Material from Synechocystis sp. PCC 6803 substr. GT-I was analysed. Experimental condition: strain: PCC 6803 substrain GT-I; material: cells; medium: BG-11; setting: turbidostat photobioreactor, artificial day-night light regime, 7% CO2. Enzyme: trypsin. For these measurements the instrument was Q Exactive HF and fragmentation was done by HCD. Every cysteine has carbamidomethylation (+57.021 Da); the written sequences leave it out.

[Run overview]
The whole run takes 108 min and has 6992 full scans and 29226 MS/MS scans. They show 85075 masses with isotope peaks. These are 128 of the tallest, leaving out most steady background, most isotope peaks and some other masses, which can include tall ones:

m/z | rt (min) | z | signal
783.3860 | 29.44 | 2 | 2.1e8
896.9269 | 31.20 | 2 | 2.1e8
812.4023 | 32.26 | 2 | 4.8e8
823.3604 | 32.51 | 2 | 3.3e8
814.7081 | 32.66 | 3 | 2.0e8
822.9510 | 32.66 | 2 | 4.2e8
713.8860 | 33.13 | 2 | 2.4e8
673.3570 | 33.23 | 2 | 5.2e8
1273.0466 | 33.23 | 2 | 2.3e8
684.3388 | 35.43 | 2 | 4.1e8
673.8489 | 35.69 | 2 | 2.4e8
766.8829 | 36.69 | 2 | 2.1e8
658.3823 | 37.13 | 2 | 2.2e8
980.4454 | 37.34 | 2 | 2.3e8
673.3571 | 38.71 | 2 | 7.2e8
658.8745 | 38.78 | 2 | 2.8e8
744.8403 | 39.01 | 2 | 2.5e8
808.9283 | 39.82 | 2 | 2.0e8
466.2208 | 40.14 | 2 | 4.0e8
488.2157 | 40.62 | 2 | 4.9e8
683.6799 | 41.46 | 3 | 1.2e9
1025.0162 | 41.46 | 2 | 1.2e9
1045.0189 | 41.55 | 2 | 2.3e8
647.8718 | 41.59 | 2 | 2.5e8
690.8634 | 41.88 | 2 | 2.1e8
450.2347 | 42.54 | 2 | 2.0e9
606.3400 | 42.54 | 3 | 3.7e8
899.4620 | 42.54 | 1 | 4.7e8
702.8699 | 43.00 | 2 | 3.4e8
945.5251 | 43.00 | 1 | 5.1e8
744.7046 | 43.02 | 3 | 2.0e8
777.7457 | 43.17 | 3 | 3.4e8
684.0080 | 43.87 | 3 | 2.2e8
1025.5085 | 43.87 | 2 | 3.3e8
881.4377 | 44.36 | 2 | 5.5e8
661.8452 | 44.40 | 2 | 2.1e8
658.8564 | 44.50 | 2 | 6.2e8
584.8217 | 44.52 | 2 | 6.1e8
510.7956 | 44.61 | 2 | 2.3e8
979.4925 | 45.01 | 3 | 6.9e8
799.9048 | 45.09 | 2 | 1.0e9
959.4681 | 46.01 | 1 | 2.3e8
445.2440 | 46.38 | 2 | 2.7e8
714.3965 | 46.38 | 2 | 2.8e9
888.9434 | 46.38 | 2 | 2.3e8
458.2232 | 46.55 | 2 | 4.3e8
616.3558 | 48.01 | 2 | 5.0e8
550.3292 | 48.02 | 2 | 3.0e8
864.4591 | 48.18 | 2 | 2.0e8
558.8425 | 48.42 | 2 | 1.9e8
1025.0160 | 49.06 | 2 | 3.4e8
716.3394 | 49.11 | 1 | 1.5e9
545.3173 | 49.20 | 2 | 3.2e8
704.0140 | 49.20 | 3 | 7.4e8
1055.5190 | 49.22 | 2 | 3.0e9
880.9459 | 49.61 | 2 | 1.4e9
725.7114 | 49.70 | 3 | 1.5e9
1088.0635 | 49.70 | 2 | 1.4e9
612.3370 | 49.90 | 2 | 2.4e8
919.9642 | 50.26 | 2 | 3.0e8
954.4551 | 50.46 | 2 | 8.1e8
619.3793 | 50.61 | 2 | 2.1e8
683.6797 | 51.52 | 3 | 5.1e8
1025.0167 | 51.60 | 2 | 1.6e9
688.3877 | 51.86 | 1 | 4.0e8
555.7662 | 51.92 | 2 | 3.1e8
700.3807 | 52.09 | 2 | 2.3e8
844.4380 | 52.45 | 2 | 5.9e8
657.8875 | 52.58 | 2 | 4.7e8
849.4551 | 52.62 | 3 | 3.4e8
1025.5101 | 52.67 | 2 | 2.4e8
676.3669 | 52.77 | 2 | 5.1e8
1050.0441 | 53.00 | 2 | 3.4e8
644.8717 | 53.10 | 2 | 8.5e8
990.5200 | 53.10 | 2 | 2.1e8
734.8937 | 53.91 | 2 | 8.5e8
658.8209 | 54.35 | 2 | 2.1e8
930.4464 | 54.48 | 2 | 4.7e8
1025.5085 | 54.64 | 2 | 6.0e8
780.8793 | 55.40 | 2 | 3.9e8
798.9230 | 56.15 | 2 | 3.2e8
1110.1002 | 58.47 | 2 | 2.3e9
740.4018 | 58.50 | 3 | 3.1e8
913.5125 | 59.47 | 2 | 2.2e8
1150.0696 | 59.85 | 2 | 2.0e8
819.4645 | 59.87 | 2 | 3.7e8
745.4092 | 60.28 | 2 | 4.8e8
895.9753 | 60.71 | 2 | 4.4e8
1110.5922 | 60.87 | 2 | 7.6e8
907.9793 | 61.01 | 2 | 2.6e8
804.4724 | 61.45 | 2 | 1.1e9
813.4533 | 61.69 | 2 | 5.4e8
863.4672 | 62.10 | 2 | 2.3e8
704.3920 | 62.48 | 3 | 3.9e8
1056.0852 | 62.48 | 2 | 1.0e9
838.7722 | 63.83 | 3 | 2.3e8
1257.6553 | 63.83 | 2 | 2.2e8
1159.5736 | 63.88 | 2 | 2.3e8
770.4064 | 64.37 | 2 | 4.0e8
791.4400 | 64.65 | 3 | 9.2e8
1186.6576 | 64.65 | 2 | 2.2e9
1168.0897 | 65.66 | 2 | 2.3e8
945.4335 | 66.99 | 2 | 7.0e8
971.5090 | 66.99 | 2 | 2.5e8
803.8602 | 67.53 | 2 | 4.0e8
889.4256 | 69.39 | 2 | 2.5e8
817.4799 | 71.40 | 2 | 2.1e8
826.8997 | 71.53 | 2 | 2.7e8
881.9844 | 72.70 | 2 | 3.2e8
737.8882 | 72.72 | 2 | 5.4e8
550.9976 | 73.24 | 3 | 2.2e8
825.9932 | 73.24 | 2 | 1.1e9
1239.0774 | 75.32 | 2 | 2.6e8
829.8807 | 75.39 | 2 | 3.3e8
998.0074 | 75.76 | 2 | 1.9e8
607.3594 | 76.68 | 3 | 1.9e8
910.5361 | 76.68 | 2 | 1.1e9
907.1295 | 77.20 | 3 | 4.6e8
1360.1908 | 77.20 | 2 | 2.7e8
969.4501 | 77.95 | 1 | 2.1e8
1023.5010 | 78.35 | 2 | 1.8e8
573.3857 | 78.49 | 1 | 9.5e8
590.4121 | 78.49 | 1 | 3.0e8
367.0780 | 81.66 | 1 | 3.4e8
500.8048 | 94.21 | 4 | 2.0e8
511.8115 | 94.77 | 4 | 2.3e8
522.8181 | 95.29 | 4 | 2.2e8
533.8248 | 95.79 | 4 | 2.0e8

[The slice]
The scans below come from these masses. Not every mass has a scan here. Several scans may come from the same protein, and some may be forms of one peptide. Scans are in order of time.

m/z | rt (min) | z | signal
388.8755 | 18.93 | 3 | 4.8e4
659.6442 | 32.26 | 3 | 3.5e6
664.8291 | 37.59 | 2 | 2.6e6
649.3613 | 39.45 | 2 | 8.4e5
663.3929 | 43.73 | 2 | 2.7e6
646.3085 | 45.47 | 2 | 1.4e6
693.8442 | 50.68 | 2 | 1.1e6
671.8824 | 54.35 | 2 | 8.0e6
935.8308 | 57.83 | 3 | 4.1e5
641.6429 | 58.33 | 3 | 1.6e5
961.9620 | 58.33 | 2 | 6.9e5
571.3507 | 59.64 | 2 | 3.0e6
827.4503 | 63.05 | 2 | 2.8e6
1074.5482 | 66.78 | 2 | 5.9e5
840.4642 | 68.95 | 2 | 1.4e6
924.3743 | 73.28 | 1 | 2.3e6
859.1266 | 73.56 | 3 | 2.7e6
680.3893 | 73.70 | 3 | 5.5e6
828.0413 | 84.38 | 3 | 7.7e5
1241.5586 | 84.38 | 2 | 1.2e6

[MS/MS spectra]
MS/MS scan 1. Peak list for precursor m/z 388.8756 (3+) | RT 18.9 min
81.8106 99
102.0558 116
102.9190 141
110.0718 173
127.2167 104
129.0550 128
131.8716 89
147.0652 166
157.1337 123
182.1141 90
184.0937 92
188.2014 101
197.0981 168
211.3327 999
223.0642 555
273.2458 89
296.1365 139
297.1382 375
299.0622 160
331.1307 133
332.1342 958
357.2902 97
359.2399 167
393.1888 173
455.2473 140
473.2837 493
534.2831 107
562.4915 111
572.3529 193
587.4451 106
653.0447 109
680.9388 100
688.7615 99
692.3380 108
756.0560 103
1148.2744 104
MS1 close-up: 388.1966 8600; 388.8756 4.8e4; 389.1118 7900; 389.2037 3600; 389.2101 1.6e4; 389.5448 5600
Labelled peaks:
473.2837	y4
297.1382	b6 2+
572.3529	y5
110.0718	Imm-H
393.1888	b4
197.0981	b4 2+
359.2399	y3
455.2473	y8 2+
296.1365	int(SAH)
102.0558	Imm-E
692.3380	b7
534.2831	y10 2+
What it could be: {"PSAHAEVNAIR": "secure"}

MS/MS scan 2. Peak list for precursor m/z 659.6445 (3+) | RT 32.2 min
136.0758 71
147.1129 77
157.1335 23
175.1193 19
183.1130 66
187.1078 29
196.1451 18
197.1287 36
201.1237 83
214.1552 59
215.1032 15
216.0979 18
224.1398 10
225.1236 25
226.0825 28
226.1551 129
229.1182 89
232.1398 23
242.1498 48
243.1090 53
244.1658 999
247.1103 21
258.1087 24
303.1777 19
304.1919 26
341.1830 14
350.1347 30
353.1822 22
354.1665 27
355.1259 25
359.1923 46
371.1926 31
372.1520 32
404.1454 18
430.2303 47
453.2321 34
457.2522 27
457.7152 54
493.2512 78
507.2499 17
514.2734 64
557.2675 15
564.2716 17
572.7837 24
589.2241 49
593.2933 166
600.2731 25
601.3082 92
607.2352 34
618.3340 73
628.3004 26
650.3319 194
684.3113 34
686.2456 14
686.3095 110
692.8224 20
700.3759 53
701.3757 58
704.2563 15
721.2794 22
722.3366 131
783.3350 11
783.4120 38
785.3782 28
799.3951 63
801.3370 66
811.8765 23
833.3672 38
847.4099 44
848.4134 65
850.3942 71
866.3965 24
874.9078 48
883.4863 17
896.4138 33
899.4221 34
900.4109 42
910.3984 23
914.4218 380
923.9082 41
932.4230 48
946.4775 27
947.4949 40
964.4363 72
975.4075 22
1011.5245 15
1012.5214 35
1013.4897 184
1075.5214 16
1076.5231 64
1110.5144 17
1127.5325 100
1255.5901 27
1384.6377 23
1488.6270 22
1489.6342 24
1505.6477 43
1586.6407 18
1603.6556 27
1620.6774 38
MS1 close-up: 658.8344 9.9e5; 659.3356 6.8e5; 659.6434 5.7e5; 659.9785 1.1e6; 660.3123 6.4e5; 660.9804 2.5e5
Labelled peaks:
244.1658	y2
914.4218	b8
1013.4897	b9
593.2933	y5
722.3366	y6
226.1551	y2-H2O
1127.5325	b10
229.1182	b2
201.1237	a2
147.1129	y1
964.4363	y8
136.0758	Imm-Y
850.3942	y7
799.3951	b7
457.7152	b8 2+
243.1090	int(NQ)
874.9078	y15 2+
932.4230	y16 2+
430.2303	y4
359.1923	y3
923.9082	y16-NH3 2+
833.3672	y7-NH3
684.3113	b12-NH3 2+
896.4138	b8-H2O
372.1520	int(NQE)
350.1347	int(YAD)
187.1078	int(DV-CO)
1255.5901	b11
628.3004	b11 2+
866.3965	y15-NH3 2+
258.1087	int(QE)
1384.6377	b12
692.8224	b12 2+
507.2499	b9 2+
564.2716	b10 2+
1110.5144	b10-NH3
557.2675	b5
215.1032	int(DV)
341.1830	y3-H2O
What it could be: {"LDGDRLEDVNQEYADPK": "secure"}
Likely interfering peptide: QLEVM(+15.99)VSGPGAGR [z=2] - y1 175.1193, y2 232.1398, b2 242.1498, y3 303.1777, b3 371.1926, y5 457.2522, y6 514.2734, y7 601.3082, y8 700.3759, y9 847.4099, y10 946.4775, y11 1075.5214

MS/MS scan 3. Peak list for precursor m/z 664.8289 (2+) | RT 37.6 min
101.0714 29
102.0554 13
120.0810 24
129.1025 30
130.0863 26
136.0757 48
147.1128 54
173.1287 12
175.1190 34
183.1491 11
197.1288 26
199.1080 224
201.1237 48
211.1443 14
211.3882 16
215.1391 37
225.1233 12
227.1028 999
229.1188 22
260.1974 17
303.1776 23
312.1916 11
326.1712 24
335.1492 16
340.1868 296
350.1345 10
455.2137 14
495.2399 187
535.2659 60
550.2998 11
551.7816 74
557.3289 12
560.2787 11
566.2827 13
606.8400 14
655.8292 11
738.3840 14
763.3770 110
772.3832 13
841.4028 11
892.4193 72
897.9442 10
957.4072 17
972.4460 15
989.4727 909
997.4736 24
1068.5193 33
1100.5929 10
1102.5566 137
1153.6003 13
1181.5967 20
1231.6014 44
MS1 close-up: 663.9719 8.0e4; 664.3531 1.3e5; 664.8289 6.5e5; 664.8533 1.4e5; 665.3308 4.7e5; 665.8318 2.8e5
Labelled peaks:
227.1028	b2
989.4727	y8
340.1868	b3
199.1080	a2
495.2399	y8 2+
1102.5566	y9
763.3770	y6
551.7816	y9 2+
892.4193	y7
535.2659	y4
201.1237	int(TV)
1231.6014	y10
175.1190	y1
326.1712	int(PEV)
229.1188	int(EV)
335.1492	y2
972.4460	y8-NH3
211.1443	int(LP)
455.2137	int(PEVE)
566.2827	b5
102.0554	Imm-E
173.1287	int(TV-CO)
183.1491	int(LP-CO)
312.1916	a3
655.8292	prec-H2O 2+
What it could be: {"PELPEVETVCR": "secure"}

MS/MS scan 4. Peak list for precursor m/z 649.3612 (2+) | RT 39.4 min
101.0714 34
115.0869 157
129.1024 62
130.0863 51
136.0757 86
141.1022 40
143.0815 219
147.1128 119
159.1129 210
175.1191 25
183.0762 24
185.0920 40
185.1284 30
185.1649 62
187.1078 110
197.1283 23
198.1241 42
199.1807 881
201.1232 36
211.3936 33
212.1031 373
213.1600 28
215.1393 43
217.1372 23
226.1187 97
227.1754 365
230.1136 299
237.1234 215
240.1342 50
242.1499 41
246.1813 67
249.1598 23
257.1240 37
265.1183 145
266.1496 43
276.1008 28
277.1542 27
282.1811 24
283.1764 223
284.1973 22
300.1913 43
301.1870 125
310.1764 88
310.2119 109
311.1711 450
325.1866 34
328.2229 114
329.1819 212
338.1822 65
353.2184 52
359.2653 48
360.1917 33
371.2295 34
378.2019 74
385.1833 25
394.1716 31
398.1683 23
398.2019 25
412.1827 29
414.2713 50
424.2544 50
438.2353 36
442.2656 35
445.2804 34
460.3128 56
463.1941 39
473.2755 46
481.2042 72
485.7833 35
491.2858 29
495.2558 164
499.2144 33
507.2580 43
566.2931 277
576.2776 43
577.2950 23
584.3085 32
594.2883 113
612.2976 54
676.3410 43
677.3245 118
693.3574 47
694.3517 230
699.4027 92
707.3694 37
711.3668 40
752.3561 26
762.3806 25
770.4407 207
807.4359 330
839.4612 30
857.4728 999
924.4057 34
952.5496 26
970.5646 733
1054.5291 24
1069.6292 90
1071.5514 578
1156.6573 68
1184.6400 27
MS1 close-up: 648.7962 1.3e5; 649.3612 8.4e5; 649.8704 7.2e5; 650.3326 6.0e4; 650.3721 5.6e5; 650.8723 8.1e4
Labelled peaks:
199.1807	a2
1071.5514	y9
227.1754	b2
807.4359	y7
566.2931	y5
694.3517	y6
495.2558	y4
147.1128	y1
677.3245	y6-NH3
328.2229	b3
310.2119	b3-H2O
310.1764	y2
136.0757	Imm-Y
378.2019	int(ITY)
129.1024	y1-H2O
130.0863	y1-NH3
473.2755	b4-H2O
257.1240	int(QAG)
438.2353	y3
101.0714	Imm-Q
360.1917	int(ITY-H2O)
584.3085	y10-NH3 2+
491.2858	b4
1184.6400	y10
385.1833	int(QAGQ)
1054.5291	y9-NH3
What it could be: {"LITYLQAGQYK": "secure"}

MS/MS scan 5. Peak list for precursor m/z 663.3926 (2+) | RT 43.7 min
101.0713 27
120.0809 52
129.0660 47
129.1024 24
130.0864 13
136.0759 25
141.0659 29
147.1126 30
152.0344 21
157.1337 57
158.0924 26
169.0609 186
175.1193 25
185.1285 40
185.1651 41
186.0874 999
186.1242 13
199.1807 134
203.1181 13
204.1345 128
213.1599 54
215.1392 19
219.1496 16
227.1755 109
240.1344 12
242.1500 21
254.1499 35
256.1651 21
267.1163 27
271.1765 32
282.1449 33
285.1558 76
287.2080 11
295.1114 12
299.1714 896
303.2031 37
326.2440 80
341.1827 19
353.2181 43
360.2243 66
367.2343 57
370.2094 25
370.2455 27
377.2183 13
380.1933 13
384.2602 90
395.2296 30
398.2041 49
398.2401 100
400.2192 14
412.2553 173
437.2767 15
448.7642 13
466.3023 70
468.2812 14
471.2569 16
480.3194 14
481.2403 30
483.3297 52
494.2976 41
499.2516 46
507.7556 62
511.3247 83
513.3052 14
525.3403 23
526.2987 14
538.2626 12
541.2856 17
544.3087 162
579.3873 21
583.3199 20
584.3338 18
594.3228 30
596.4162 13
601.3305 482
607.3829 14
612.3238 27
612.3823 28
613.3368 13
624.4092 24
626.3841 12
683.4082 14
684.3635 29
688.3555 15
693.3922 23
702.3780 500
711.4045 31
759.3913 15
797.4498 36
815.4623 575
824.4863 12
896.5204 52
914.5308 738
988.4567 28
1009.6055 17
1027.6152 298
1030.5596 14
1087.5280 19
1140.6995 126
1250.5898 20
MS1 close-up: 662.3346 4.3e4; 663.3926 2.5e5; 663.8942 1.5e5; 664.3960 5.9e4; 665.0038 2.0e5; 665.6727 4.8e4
Labelled peaks:
186.0874	b2
299.1714	b3
914.5308	y10
815.4623	y9
702.3780	y8
601.3305	y7
1027.6152	y11
169.0609	b2-NH3
412.2553	b4
544.3087	y6
199.1807	int(LI-CO)
204.1345	y2
1140.6995	y12
227.1755	int(LI)
384.2602	a4
511.3247	b5
326.2440	int(LIV)
360.2243	y4
213.1599	int(IV)
896.5204	y10-H2O
483.3297	a5
398.2041	int(PSGVG)
494.2976	b5-NH3
185.1651	int(IV-CO)
303.2031	y3
797.4498	y9-H2O
282.1449	b3-NH3
271.1765	a3
147.1126	y1
395.2296	b4-NH3
684.3635	y8-H2O
101.0713	Imm-Q
158.0924	a2
624.4092	b6
129.1024	y1-H2O
242.1500	int(QL)
583.3199	y7-H2O
215.1392	int(LT)
341.1827	int(PSGV)
1009.6055	y11-H2O
526.2987	y6-H2O
607.3829	b6-NH3
130.0864	y1-NH3
596.4162	a6
186.1242	y2-H2O
448.7642	y10-H2O 2+
What it could be: {"GQLIVLTGPSGVGK": "secure"}
Likely interfering peptide: ALAANADLYVNDAFGTAHR [z=3] - y1 175.1193, b2 185.1285, b3 256.1651, y5 541.2856, y6 688.3555, y7 759.3913, y9 988.4567, y10 1087.5280, y11 1250.5898

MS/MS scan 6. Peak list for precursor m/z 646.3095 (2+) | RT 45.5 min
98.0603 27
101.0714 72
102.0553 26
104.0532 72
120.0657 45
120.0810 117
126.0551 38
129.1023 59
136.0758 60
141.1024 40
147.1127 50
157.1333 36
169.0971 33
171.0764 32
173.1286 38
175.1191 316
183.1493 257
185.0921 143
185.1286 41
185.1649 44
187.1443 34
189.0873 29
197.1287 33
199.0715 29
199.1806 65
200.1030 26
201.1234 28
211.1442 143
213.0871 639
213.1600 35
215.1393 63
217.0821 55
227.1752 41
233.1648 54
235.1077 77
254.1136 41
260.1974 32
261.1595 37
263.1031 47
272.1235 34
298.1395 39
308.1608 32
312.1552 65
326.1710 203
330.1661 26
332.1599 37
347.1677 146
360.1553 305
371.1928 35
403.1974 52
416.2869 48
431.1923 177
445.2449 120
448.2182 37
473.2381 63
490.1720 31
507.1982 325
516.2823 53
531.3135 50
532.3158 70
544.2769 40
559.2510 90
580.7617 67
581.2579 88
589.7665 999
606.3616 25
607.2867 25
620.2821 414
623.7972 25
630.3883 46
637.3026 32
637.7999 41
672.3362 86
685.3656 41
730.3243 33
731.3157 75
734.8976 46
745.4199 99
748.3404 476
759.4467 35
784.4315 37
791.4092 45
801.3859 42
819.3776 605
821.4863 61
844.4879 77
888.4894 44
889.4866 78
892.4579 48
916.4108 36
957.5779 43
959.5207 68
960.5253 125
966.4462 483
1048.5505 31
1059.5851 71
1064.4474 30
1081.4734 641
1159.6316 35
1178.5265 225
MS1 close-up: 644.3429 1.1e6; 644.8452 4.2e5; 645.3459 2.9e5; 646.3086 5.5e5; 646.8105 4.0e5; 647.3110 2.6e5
Labelled peaks:
589.7665	y10 2+
1081.4734	y9
213.0871	int(PD)
819.3776	y7
966.4462	y8
748.3404	y6
620.2821	y5
507.1982	y4
175.1191	y1
360.1553	int(PDF)
183.1493	a2
1178.5265	y10
326.1710	b3
431.1923	int(PDFA)
347.1677	y3
185.0921	int(PD-CO)
211.1442	b2
445.2449	a4
120.0810	Imm-F
559.2510	int(PDFAQ)
581.2579	y10-NH3 2+
672.3362	b6
235.1077	int(DF-CO)
731.3157	y6-NH3
101.0714	Imm-Q
580.7617	y10-H2O 2+
473.2381	b4
516.2823	a5
263.1031	int(DF)
637.7999	prec-NH3 2+
544.2769	b5
730.3243	y6-H2O
637.3026	prec-H2O 2+
308.1608	b3-H2O
490.1720	y4-NH3
1064.4474	y9-NH3
200.1030	int(AQ)
What it could be: {"LPDFAQLCGDR": "secure"}

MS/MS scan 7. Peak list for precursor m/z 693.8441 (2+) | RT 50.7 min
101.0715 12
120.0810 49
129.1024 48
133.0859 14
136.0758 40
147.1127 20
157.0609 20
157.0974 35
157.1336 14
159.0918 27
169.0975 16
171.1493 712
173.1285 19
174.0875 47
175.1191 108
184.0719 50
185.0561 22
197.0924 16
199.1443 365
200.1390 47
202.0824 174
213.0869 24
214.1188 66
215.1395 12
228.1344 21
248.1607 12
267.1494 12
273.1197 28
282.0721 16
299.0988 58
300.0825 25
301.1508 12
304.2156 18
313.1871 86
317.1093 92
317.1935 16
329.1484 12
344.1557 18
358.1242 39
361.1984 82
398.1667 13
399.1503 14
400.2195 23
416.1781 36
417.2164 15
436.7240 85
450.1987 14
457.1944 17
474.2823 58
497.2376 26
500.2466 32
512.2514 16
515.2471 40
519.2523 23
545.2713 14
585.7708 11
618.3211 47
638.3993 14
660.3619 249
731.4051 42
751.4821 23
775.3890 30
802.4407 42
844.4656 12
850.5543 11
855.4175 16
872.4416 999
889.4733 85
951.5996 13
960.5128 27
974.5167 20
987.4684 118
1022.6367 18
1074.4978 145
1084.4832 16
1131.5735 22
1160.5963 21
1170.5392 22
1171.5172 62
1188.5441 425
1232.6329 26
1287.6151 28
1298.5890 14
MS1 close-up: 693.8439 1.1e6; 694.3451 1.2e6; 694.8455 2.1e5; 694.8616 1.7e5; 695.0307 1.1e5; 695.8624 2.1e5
Labelled peaks:
872.4416	y6
171.1493	a2
1188.5441	y9
199.1443	b2
660.3619	y4
202.0824	int(NS)
1074.4978	y8
987.4684	y7
175.1191	y1
317.1093	int(NSD)
313.1871	b3
436.7240	y6 2+
361.1984	y2
214.1188	int(VN)
1171.5172	y9-NH3
299.0988	int(NSD-H2O)
474.2823	y3
184.0719	int(NS-H2O)
174.0875	int(NS-CO)
515.2471	b5
416.1781	int(VNSD)
775.3890	y5
1287.6151	y10
159.0918	Imm-W
497.2376	b5-H2O
213.0869	int(DP)
400.2195	b4
1170.5392	y9-H2O
512.2514	int(PDWL)
855.4175	y6-NH3
301.1508	int(VNS)
585.7708	y9-H2O 2+
What it could be: {"VVNSDPDWLWR": "secure"}

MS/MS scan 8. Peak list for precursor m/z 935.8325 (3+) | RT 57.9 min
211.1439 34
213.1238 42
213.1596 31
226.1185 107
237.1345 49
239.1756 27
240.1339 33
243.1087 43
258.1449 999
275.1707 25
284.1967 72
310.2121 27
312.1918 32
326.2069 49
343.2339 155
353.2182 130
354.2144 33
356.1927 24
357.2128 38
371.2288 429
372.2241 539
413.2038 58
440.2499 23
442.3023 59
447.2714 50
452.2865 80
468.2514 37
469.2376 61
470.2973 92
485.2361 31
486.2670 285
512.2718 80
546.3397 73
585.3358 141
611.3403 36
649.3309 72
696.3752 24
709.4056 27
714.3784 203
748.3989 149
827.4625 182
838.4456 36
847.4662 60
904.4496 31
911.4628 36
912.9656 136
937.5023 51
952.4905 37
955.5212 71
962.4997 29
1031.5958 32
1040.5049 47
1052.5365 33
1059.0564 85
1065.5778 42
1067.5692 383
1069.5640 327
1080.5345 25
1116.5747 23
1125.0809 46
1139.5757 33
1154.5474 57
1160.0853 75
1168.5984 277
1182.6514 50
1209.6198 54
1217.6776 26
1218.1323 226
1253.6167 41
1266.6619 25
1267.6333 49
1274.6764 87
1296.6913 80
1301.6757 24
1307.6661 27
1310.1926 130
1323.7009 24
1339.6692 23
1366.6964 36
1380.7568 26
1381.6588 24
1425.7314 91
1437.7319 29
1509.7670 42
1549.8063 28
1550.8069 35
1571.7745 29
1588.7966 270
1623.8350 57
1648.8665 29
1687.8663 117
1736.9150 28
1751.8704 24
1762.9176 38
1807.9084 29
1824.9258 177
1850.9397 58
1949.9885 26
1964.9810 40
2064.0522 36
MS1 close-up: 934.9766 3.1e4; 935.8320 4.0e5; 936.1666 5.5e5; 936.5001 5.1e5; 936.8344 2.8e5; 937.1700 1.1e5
Labelled peaks:
258.1449	b3
372.2241	y3
371.2288	b4
1067.5692	y18 2+
1069.5640	y9
486.2670	y4
1168.5984	y20 2+
1588.7966	y13
1218.1323	y21 2+
714.3784	y6
827.4625	y7
1824.9258	y15
343.2339	a4
585.3358	y5
912.9656	y15 2+
353.2182	b4-H2O
1310.1926	y23 2+
1687.8663	y14
226.1185	int(PQ)
470.2973	b5
1425.7314	y12
1274.6764	y22 2+
1059.0564	y18-NH3 2+
1296.6913	y11
452.2865	b5-H2O
1160.0853	y20-NH3 2+
546.3397	int(PLVHV)
284.1967	int(VAL)
955.5212	y8
469.2376	y4-NH3
442.3023	a5
413.2038	int(SDPL)
1623.8350	b15
1209.6198	y21-NH3 2+
937.5023	y8-H2O
447.2714	int(PLVH)
1182.6514	y10
237.1345	int(VH)
1125.0809	y19 2+
243.1087	int(NQ)
211.1439	int(PL)
354.2144	y3-H2O
240.1339	b3-H2O
1052.5365	y9-NH3
904.4496	y15-NH3 2+
213.1596	int(LV)
485.2361	int(NQLE)
962.4997	y16 2+
1807.9084	y15-NH3
1571.7745	y13-NH3
1736.9150	b16
709.4056	int(PLVHVY)
310.2121	int(PLV)
1380.7568	b13
275.1707	y2
1301.6757	y23-NH3 2+
356.1927	int(INQ)
1116.5747	y19-NH3 2+
What it could be: {"SVALVSDPLVHVYENINQLEVNPQK": "secure"}

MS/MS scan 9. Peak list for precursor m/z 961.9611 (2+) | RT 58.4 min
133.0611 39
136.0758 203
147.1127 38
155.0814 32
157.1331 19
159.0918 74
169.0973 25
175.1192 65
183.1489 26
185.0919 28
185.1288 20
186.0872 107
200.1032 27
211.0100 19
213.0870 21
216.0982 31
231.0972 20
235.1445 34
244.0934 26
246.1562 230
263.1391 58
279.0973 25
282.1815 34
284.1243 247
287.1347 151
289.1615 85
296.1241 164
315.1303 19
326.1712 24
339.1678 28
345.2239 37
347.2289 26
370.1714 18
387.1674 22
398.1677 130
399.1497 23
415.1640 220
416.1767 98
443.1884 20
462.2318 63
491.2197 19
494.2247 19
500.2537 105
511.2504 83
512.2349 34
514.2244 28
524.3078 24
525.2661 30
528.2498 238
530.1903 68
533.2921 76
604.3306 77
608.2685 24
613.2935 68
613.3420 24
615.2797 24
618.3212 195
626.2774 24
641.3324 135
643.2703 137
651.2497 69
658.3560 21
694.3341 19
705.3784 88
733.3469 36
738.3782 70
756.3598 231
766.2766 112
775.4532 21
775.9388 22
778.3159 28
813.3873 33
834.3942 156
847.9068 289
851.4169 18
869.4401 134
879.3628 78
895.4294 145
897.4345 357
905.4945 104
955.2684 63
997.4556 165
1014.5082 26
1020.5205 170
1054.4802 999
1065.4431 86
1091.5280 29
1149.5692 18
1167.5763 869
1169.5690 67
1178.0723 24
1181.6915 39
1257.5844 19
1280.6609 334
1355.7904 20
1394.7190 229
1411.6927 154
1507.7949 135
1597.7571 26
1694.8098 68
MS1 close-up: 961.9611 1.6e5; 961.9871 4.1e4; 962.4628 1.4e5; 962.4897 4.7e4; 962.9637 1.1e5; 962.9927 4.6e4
Labelled peaks:
1054.4802	y10
1167.5763	y11
1280.6609	y12
847.9068	y16 2+
284.1243	int(PGE)
528.2498	int(PGEML)
756.3598	b7
246.1562	y2
415.1640	int(PGEM)
136.0758	Imm-Y
618.3212	y6
997.4556	y9
834.3942	y8
1411.6927	y13
643.2703	b6
641.3324	int(PGEMLI)
869.4401	b8
1694.8098	y16
175.1192	y1
462.2318	y4
733.3469	y7
512.2349	b5
155.0814	int(PG)
185.0919	int(DP-CO)
1597.7571	y15
326.1712	b3
615.2797	a6
399.1497	int(DPGE)
213.0870	int(DP)
494.2247	b5-H2O
What it could be: {"IDPGEMLIGYTDGVTDAR": "secure"}

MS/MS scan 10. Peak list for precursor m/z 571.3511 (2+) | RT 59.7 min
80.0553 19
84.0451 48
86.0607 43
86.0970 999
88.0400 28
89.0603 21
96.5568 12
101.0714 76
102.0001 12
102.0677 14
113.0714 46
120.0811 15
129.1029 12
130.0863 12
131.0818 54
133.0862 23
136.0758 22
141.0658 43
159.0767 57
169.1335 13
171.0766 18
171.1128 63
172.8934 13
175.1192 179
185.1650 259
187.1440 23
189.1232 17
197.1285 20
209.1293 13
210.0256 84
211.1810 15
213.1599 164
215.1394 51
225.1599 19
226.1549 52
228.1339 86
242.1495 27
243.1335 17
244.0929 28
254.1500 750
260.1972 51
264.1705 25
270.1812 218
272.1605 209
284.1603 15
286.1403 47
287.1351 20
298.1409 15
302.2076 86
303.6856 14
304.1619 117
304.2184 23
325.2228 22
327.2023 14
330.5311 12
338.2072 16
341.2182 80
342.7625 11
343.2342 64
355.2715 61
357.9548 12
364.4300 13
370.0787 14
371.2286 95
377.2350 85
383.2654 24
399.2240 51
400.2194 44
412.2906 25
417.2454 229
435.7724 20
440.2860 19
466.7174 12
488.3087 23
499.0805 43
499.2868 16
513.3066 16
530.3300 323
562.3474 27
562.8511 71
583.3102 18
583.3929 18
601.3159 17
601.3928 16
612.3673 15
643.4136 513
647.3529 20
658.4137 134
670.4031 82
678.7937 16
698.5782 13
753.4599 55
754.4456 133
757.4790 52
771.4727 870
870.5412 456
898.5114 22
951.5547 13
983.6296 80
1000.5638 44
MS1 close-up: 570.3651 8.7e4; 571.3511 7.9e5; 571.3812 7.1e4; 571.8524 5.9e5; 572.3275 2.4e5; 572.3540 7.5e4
Labelled peaks:
86.0970	Imm-L/I
771.4727	y6
254.1500	b3-H2O
643.4136	y5
870.5412	y7
530.3300	y4
417.2454	y3
272.1605	b3
175.1192	y1
754.4456	y6-NH3
304.1619	y2
371.2286	b4
228.1339	int(VQ)
377.2350	y6-H2O 2+
983.6296	y8
341.2182	int(LVQ)
101.0714	Imm-Q
343.2342	a4
159.0767	b2
753.4599	y6-H2O
131.0818	a2
215.1394	int(TL)
84.0451	Imm-E-H2O
400.2194	y3-NH3
141.0658	b2-H2O
562.3474	prec-H2O 2+
242.1495	int(QL)
187.1440	int(TL-CO)
435.7724	y7 2+
197.1285	int(TL-H2O)
287.1351	y2-NH3
243.1335	int(LE)
499.2868	b5
513.3066	y4-NH3
612.3673	b6
What it could be: {"GTLVQLLLER": "secure"}
Likely interfering peptide: VLVSDSIDQVGIDILK [z=3] - b2 213.1599, y2 260.1972, y4 488.3087, b6 601.3159, y5 601.3928, y6 658.4137, y7 757.4790, y9 1000.5638

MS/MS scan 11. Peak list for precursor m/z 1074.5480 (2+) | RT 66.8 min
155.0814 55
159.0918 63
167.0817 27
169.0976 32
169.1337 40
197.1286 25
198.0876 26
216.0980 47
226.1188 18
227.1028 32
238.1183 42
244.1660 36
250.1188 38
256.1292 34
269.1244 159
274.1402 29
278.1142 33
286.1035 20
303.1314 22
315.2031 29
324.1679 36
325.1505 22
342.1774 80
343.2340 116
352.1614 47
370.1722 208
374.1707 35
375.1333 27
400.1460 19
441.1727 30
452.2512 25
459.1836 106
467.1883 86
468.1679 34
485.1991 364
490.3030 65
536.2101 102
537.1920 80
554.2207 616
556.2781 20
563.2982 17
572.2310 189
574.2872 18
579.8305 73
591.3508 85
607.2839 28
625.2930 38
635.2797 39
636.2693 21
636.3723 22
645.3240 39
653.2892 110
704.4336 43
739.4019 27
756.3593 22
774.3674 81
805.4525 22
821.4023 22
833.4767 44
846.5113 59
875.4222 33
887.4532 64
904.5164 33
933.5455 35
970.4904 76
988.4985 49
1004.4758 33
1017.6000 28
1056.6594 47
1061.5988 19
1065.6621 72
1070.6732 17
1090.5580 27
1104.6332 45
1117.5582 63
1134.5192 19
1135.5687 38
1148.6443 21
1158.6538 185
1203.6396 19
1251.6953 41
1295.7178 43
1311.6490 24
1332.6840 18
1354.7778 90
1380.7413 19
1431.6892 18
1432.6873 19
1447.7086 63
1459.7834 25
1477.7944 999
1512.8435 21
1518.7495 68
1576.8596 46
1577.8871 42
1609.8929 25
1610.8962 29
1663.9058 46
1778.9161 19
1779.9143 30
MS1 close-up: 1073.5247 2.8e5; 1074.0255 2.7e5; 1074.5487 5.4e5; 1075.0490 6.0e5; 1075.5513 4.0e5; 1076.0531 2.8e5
Labelled peaks:
1477.7944	y13
554.2207	b6-H2O
485.1991	b5
370.1722	b4
572.2310	b6
269.1244	b3
343.2340	y3
653.2892	b7-H2O
467.1883	b5-H2O
591.3508	y5
342.1774	a4
490.3030	y4
155.0814	b2
988.4985	y18-H2O 2+
352.1614	b4-H2O
216.0980	int(NT)
1663.9058	y15
1576.8596	y14
1104.6332	y10
833.4767	y7
704.4336	y6
1251.6953	y11
169.1337	int(VP-CO)
645.3240	int(PEFSLA)
374.1707	int(PEF)
468.1679	b5-NH3
904.5164	y8
227.1028	int(PE)
1779.9143	y16 isotope
1017.6000	y9
739.4019	y13 2+
198.0876	int(NT-H2O)
1459.7834	y13-H2O
197.1286	int(VP)
1778.9161	y16
1380.7413	y12
574.2872	int(PEFSL)
What it could be: {"(+26.02)-AGNTDSVPEFSLAEITFPVK": "probable"}

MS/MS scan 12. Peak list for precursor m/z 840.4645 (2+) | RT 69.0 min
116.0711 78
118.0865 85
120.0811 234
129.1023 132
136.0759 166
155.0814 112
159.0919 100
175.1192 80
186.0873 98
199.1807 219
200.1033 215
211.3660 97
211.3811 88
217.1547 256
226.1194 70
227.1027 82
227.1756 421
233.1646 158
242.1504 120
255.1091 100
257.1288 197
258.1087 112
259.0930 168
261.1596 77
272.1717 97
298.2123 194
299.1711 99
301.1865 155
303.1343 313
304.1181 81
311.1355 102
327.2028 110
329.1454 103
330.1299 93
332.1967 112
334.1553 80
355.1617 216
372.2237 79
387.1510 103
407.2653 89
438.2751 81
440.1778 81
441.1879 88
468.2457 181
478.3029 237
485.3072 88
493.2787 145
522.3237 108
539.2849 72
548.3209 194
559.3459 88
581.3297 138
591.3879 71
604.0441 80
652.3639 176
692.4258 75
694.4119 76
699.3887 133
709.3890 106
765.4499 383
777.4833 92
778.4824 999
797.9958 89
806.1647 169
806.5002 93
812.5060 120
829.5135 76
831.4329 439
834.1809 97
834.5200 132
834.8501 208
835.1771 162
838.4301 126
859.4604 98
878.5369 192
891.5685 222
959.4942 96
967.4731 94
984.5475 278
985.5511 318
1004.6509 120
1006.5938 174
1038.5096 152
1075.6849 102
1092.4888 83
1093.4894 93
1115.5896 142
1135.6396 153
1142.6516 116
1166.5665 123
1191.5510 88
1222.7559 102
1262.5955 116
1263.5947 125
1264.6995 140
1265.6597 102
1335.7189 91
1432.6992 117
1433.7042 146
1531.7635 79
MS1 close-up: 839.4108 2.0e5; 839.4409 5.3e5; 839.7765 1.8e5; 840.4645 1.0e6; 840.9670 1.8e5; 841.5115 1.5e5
Labelled peaks:
227.1756	b2
765.4499	b7
217.1547	y2
199.1807	a2
298.2123	b3
878.5369	b8
652.3639	b6
1006.5938	b9
1135.6396	b10
327.2028	y3-H2O
1335.7189	b12
118.0865	y1
What it could be: {"LLAPEQILQEEAQVV": "secure"}

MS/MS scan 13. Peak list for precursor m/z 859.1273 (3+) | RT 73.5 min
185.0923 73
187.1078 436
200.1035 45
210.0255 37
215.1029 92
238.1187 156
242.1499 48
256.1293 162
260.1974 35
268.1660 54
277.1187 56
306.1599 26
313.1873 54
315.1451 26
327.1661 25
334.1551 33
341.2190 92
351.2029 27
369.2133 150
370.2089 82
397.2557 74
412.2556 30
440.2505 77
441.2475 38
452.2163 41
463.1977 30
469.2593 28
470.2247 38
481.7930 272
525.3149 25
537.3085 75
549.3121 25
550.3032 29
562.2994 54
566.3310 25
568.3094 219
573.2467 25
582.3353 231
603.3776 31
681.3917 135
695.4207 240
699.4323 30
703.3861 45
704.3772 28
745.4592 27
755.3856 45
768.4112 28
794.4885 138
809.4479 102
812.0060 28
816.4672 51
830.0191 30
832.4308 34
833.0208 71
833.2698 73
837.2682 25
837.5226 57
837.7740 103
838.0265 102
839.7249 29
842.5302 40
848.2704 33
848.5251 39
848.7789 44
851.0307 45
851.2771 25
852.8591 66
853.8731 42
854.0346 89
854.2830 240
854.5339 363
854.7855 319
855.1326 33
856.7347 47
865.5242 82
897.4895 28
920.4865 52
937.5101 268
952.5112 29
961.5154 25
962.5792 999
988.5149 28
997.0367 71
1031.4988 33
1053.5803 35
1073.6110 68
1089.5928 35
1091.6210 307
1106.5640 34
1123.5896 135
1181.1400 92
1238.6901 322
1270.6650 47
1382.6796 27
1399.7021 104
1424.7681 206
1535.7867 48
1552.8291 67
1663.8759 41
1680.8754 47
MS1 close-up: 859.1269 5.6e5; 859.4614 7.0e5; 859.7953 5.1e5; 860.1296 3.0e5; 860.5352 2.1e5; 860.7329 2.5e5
Labelled peaks:
962.5792	y9
187.1078	a2
1238.6901	y11
1091.6210	y10
481.7930	y9 2+
695.4207	y6
582.3353	y5
568.3094	int(PSAIAQ)
1424.7681	y12
256.1293	int(PSA)
238.1187	int(PSA-H2O)
369.2133	int(PSAI)
794.4885	y7
215.1029	b2
341.2190	int(AVLG)
1181.1400	y21 2+
370.2089	int(QLQ)
865.5242	y8
440.2505	int(PSAIA)
537.3085	y10-H2O 2+
397.2557	y3
185.0923	int(PS)
997.0367	y17 2+
1073.6110	y10-H2O
1552.8291	y13
277.1187	int(FE)
268.1660	int(PAV)
313.1873	int(IAQ)
242.1499	int(QL)
1680.8754	y14
200.1035	int(AQ)
452.2163	b5-H2O
441.2475	int(AQLQ)
470.2247	b5
1053.5803	y18 2+
260.1974	y2
832.4308	y14-NH3 2+
334.1551	int(WF)
463.1977	int(WFE)
952.5112	y16-H2O 2+
768.4112	y13-NH3 2+
704.3772	y12-NH3 2+
988.5149	y17-NH3 2+
897.4895	y15 2+
315.1451	int(QW)
306.1599	int(WF-CO)
961.5154	y16 2+
525.3149	y4
566.3310	int(PAVLGQ)
What it could be: {"DVPSAIAQLQQWFEPAVLGQHLK": "secure"}

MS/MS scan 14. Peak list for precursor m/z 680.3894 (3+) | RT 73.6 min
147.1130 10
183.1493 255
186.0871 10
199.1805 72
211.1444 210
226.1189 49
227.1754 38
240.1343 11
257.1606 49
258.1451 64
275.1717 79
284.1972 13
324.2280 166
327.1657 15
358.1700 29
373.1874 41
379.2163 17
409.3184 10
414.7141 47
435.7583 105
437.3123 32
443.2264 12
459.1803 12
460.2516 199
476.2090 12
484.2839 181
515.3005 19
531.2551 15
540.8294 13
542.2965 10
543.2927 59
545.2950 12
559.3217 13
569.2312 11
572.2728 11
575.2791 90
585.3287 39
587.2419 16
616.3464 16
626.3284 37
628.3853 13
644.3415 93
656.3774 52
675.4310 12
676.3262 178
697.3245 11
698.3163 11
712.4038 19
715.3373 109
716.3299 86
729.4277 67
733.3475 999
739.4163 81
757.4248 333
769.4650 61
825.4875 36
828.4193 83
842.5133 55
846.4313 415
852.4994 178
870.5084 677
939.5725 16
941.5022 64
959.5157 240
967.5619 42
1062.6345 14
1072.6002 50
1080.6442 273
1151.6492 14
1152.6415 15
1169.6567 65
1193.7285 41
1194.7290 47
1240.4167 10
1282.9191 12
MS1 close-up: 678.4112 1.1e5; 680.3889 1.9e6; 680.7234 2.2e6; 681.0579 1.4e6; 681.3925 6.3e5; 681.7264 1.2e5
Labelled peaks:
733.3475	y7
870.5084	b8
846.4313	y8
757.4248	b7
1080.6442	b10
183.1493	int(LP-CO)
959.5157	y9
211.1444	int(LP)
460.2516	y4
676.3262	y6
852.4994	b8-H2O
324.2280	int(LLP)
715.3373	y7-H2O
644.3415	b6
575.2791	y5
828.4193	y8-H2O
739.4163	b7-H2O
275.1717	y2
199.1805	int(LL-CO)
729.4277	a7
1169.6567	y11
258.1451	y2-NH3
941.5022	y9-H2O
543.2927	int(PQFGL)
842.5133	a8
656.3774	int(PQFGLL)
1072.6002	y10
226.1189	int(PQ)
257.1606	y2-H2O
414.7141	y8-H2O 2+
1194.7290	b11 isotope
967.5619	b9
373.1874	int(PQF)
1193.7285	b11
585.3287	y11 2+
227.1754	int(LL)
626.3284	b6-H2O
437.3123	int(LLLP)
358.1700	y7-H2O 2+
616.3464	a6
939.5725	a9
327.1657	b3
531.2551	b5
1151.6492	y11-H2O
1062.6345	b10-H2O
284.1972	int(GLL)
443.2264	y4-NH3
186.0871	int(GQ)
147.1130	y1
What it could be: {"TPQFGLLLPILLGTDGQQK": "secure"}

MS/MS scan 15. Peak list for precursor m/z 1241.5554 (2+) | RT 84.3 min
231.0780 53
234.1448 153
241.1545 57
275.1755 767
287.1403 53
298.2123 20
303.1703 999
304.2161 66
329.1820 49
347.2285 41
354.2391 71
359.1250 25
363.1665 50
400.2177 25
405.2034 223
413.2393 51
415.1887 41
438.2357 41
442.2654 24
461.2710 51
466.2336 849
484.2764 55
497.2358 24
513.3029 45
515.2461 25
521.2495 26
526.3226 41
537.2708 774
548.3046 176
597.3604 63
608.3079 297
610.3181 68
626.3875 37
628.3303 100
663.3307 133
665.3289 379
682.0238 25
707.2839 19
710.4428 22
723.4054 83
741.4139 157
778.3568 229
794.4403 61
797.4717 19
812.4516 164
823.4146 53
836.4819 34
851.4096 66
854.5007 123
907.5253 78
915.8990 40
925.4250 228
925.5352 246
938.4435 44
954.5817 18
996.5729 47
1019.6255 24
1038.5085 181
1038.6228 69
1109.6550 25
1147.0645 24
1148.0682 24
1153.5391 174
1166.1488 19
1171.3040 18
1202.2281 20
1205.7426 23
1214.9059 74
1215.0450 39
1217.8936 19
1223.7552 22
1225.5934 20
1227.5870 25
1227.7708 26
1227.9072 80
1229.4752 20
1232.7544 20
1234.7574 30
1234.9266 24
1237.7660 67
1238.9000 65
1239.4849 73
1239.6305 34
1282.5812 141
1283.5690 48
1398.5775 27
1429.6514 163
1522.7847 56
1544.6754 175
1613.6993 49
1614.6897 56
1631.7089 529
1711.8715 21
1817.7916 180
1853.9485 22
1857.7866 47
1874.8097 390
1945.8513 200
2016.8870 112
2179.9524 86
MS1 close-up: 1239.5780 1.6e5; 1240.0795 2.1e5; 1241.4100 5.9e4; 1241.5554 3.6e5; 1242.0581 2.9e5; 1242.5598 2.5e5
Labelled peaks:
303.1703	b2
466.2336	b3
537.2708	b4
275.1755	a2
1631.7089	y14
1874.8097	y16
665.3289	b6
608.3079	b5
778.3568	y7
925.4250	y8
1945.8513	y17
1038.5085	y9
1817.7916	y15
548.3046	y5
1544.6754	y13
1153.5391	y10
1429.6514	y12
234.1448	y2
1282.5812	y11
663.3307	y6
2016.8870	y18
2179.9524	y19
851.4096	b7
1614.6897	y14-NH3
823.4146	a7
461.2710	y4
363.1665	int(YAAG)
1613.6993	y14-H2O
1857.7866	y16-NH3
938.4435	b8
438.2357	a3
347.2285	y3
What it could be: {"(+26.02)-IYYAAGWSDFEDLFDDSNISK": "probable"}

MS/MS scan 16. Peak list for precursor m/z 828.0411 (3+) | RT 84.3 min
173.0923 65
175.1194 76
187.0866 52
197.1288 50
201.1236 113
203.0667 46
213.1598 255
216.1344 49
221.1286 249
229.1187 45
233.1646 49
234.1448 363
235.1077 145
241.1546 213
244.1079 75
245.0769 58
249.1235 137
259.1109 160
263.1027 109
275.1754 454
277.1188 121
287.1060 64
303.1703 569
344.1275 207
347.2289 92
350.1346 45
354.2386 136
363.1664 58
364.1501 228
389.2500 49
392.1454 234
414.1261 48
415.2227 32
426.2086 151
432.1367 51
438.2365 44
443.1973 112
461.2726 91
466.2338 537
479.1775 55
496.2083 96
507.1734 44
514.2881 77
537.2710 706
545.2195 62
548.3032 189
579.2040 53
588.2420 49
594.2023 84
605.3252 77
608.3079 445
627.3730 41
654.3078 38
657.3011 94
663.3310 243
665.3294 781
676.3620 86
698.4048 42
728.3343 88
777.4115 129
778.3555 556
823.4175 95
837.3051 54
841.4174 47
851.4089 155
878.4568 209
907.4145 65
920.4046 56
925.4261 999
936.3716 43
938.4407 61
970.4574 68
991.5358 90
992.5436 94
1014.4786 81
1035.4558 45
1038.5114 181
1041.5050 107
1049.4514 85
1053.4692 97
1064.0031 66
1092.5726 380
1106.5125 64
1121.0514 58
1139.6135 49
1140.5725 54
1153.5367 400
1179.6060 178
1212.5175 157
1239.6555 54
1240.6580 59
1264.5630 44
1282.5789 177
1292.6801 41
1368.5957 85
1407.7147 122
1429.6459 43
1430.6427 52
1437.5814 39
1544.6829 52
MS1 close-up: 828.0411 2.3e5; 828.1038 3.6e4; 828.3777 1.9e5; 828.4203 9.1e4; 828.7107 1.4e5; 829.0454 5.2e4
The same neutral mass as scan 15, at another charge and at about the same time. The peaks in common include that scan's y6, y7, y8, y9, y10, y11, y12 and y13.
Labelled peaks:
925.4261	y8
665.3294	b6
537.2710	b4
303.1703	b2
778.3555	y7
466.2338	b3
275.1754	a2
608.3079	b5
1153.5367	y10
234.1448	y2
663.3310	y6
392.1454	int(DFE)
548.3032	y5
1038.5114	y9
1282.5789	y11
851.4089	b7
235.1077	int(YA)
249.1235	int(FE-CO)
277.1188	int(FE)
201.1236	int(IS)
263.1027	int(DF)
1053.4692	b9
823.4175	a7
347.2289	y3
461.2726	y4
244.1079	int(GW)
907.4145	y8-H2O
938.4407	b8
245.0769	int(ED)
363.1664	int(YAAG)
479.1775	int(SDFE)
1544.6829	y13
1430.6427	y12 isotope
432.1367	int(DDSN)
216.1344	y2-H2O
203.0667	int(SD)
1035.4558	b9-H2O
350.1346	int(SDF)
229.1187	int(DL)
507.1734	int(DFED)
438.2365	a3
1264.5630	y11-H2O
1429.6459	y12
What it could be: {"(+26.02)-IYYAAGWSDFEDLFDDSNISK": "probable"}

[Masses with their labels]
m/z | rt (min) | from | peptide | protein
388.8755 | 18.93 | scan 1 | PSAHAEVNAIR | Sll0051 protein (Q55162)
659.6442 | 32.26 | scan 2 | LDGDRLEDVNQEYADPK | tyrS
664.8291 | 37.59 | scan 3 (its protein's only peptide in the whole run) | PELPEVETVCR | mutM (rests on one peptide)
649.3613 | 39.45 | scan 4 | LITYLQAGQYK | histidine kinase (Q55177)
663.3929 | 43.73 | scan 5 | GQLIVLTGPSGVGK | gmk
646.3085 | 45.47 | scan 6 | LPDFAQLCGDR | gspE
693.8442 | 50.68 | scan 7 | VVNSDPDWLWR | tyrS
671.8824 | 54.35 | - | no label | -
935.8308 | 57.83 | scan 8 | SVALVSDPLVHVYENINQLEVNPQK | gspE
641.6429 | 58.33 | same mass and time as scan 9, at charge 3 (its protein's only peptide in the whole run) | IDPGEMLIGYTDGVTDAR | icfG (rests on one peptide)
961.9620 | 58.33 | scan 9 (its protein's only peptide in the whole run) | IDPGEMLIGYTDGVTDAR | icfG (rests on one peptide)
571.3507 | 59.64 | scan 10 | GTLVQLLLER | gmk
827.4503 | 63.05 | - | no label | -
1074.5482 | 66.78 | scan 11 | (+26.02)-AGNTDSVPEFSLAEITFPVK | tyrS
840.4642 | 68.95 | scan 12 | LLAPEQILQEEAQVV | Sll0051 protein (Q55162)
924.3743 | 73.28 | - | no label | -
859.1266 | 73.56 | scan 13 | DVPSAIAQLQQWFEPAVLGQHLK | gspE
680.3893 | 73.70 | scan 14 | TPQFGLLLPILLGTDGQQK | tyrS
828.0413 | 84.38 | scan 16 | (+26.02)-IYYAAGWSDFEDLFDDSNISK | Sll0051 protein (Q55162)
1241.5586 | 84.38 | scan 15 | (+26.02)-IYYAAGWSDFEDLFDDSNISK | Sll0051 protein (Q55162)

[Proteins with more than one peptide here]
- Scans 1, 12, 15 and 16: 3 peptides of Sll0051 protein (sll0051, Q55162). These scans cover residues 54-64, 102-122 and 132-146 of its 159 residues.
- Scans 2, 7, 11 and 14: 4 peptides of Tyrosine--tRNA ligase (tyrS, P73141). These scans cover residues 2-12, 218-236, 322-341 and 369-385 of its 404 residues.
- Scans 5 and 10: 2 peptides of Guanylate kinase (gmk, P72648). These scans cover residues 10-33 of its 191 residues.
- Scans 6, 8 and 13: 3 peptides of General secretion pathway protein E (gspE, Q55799). These scans cover residues 357-367, 411-435 and 486-508 of its 813 residues.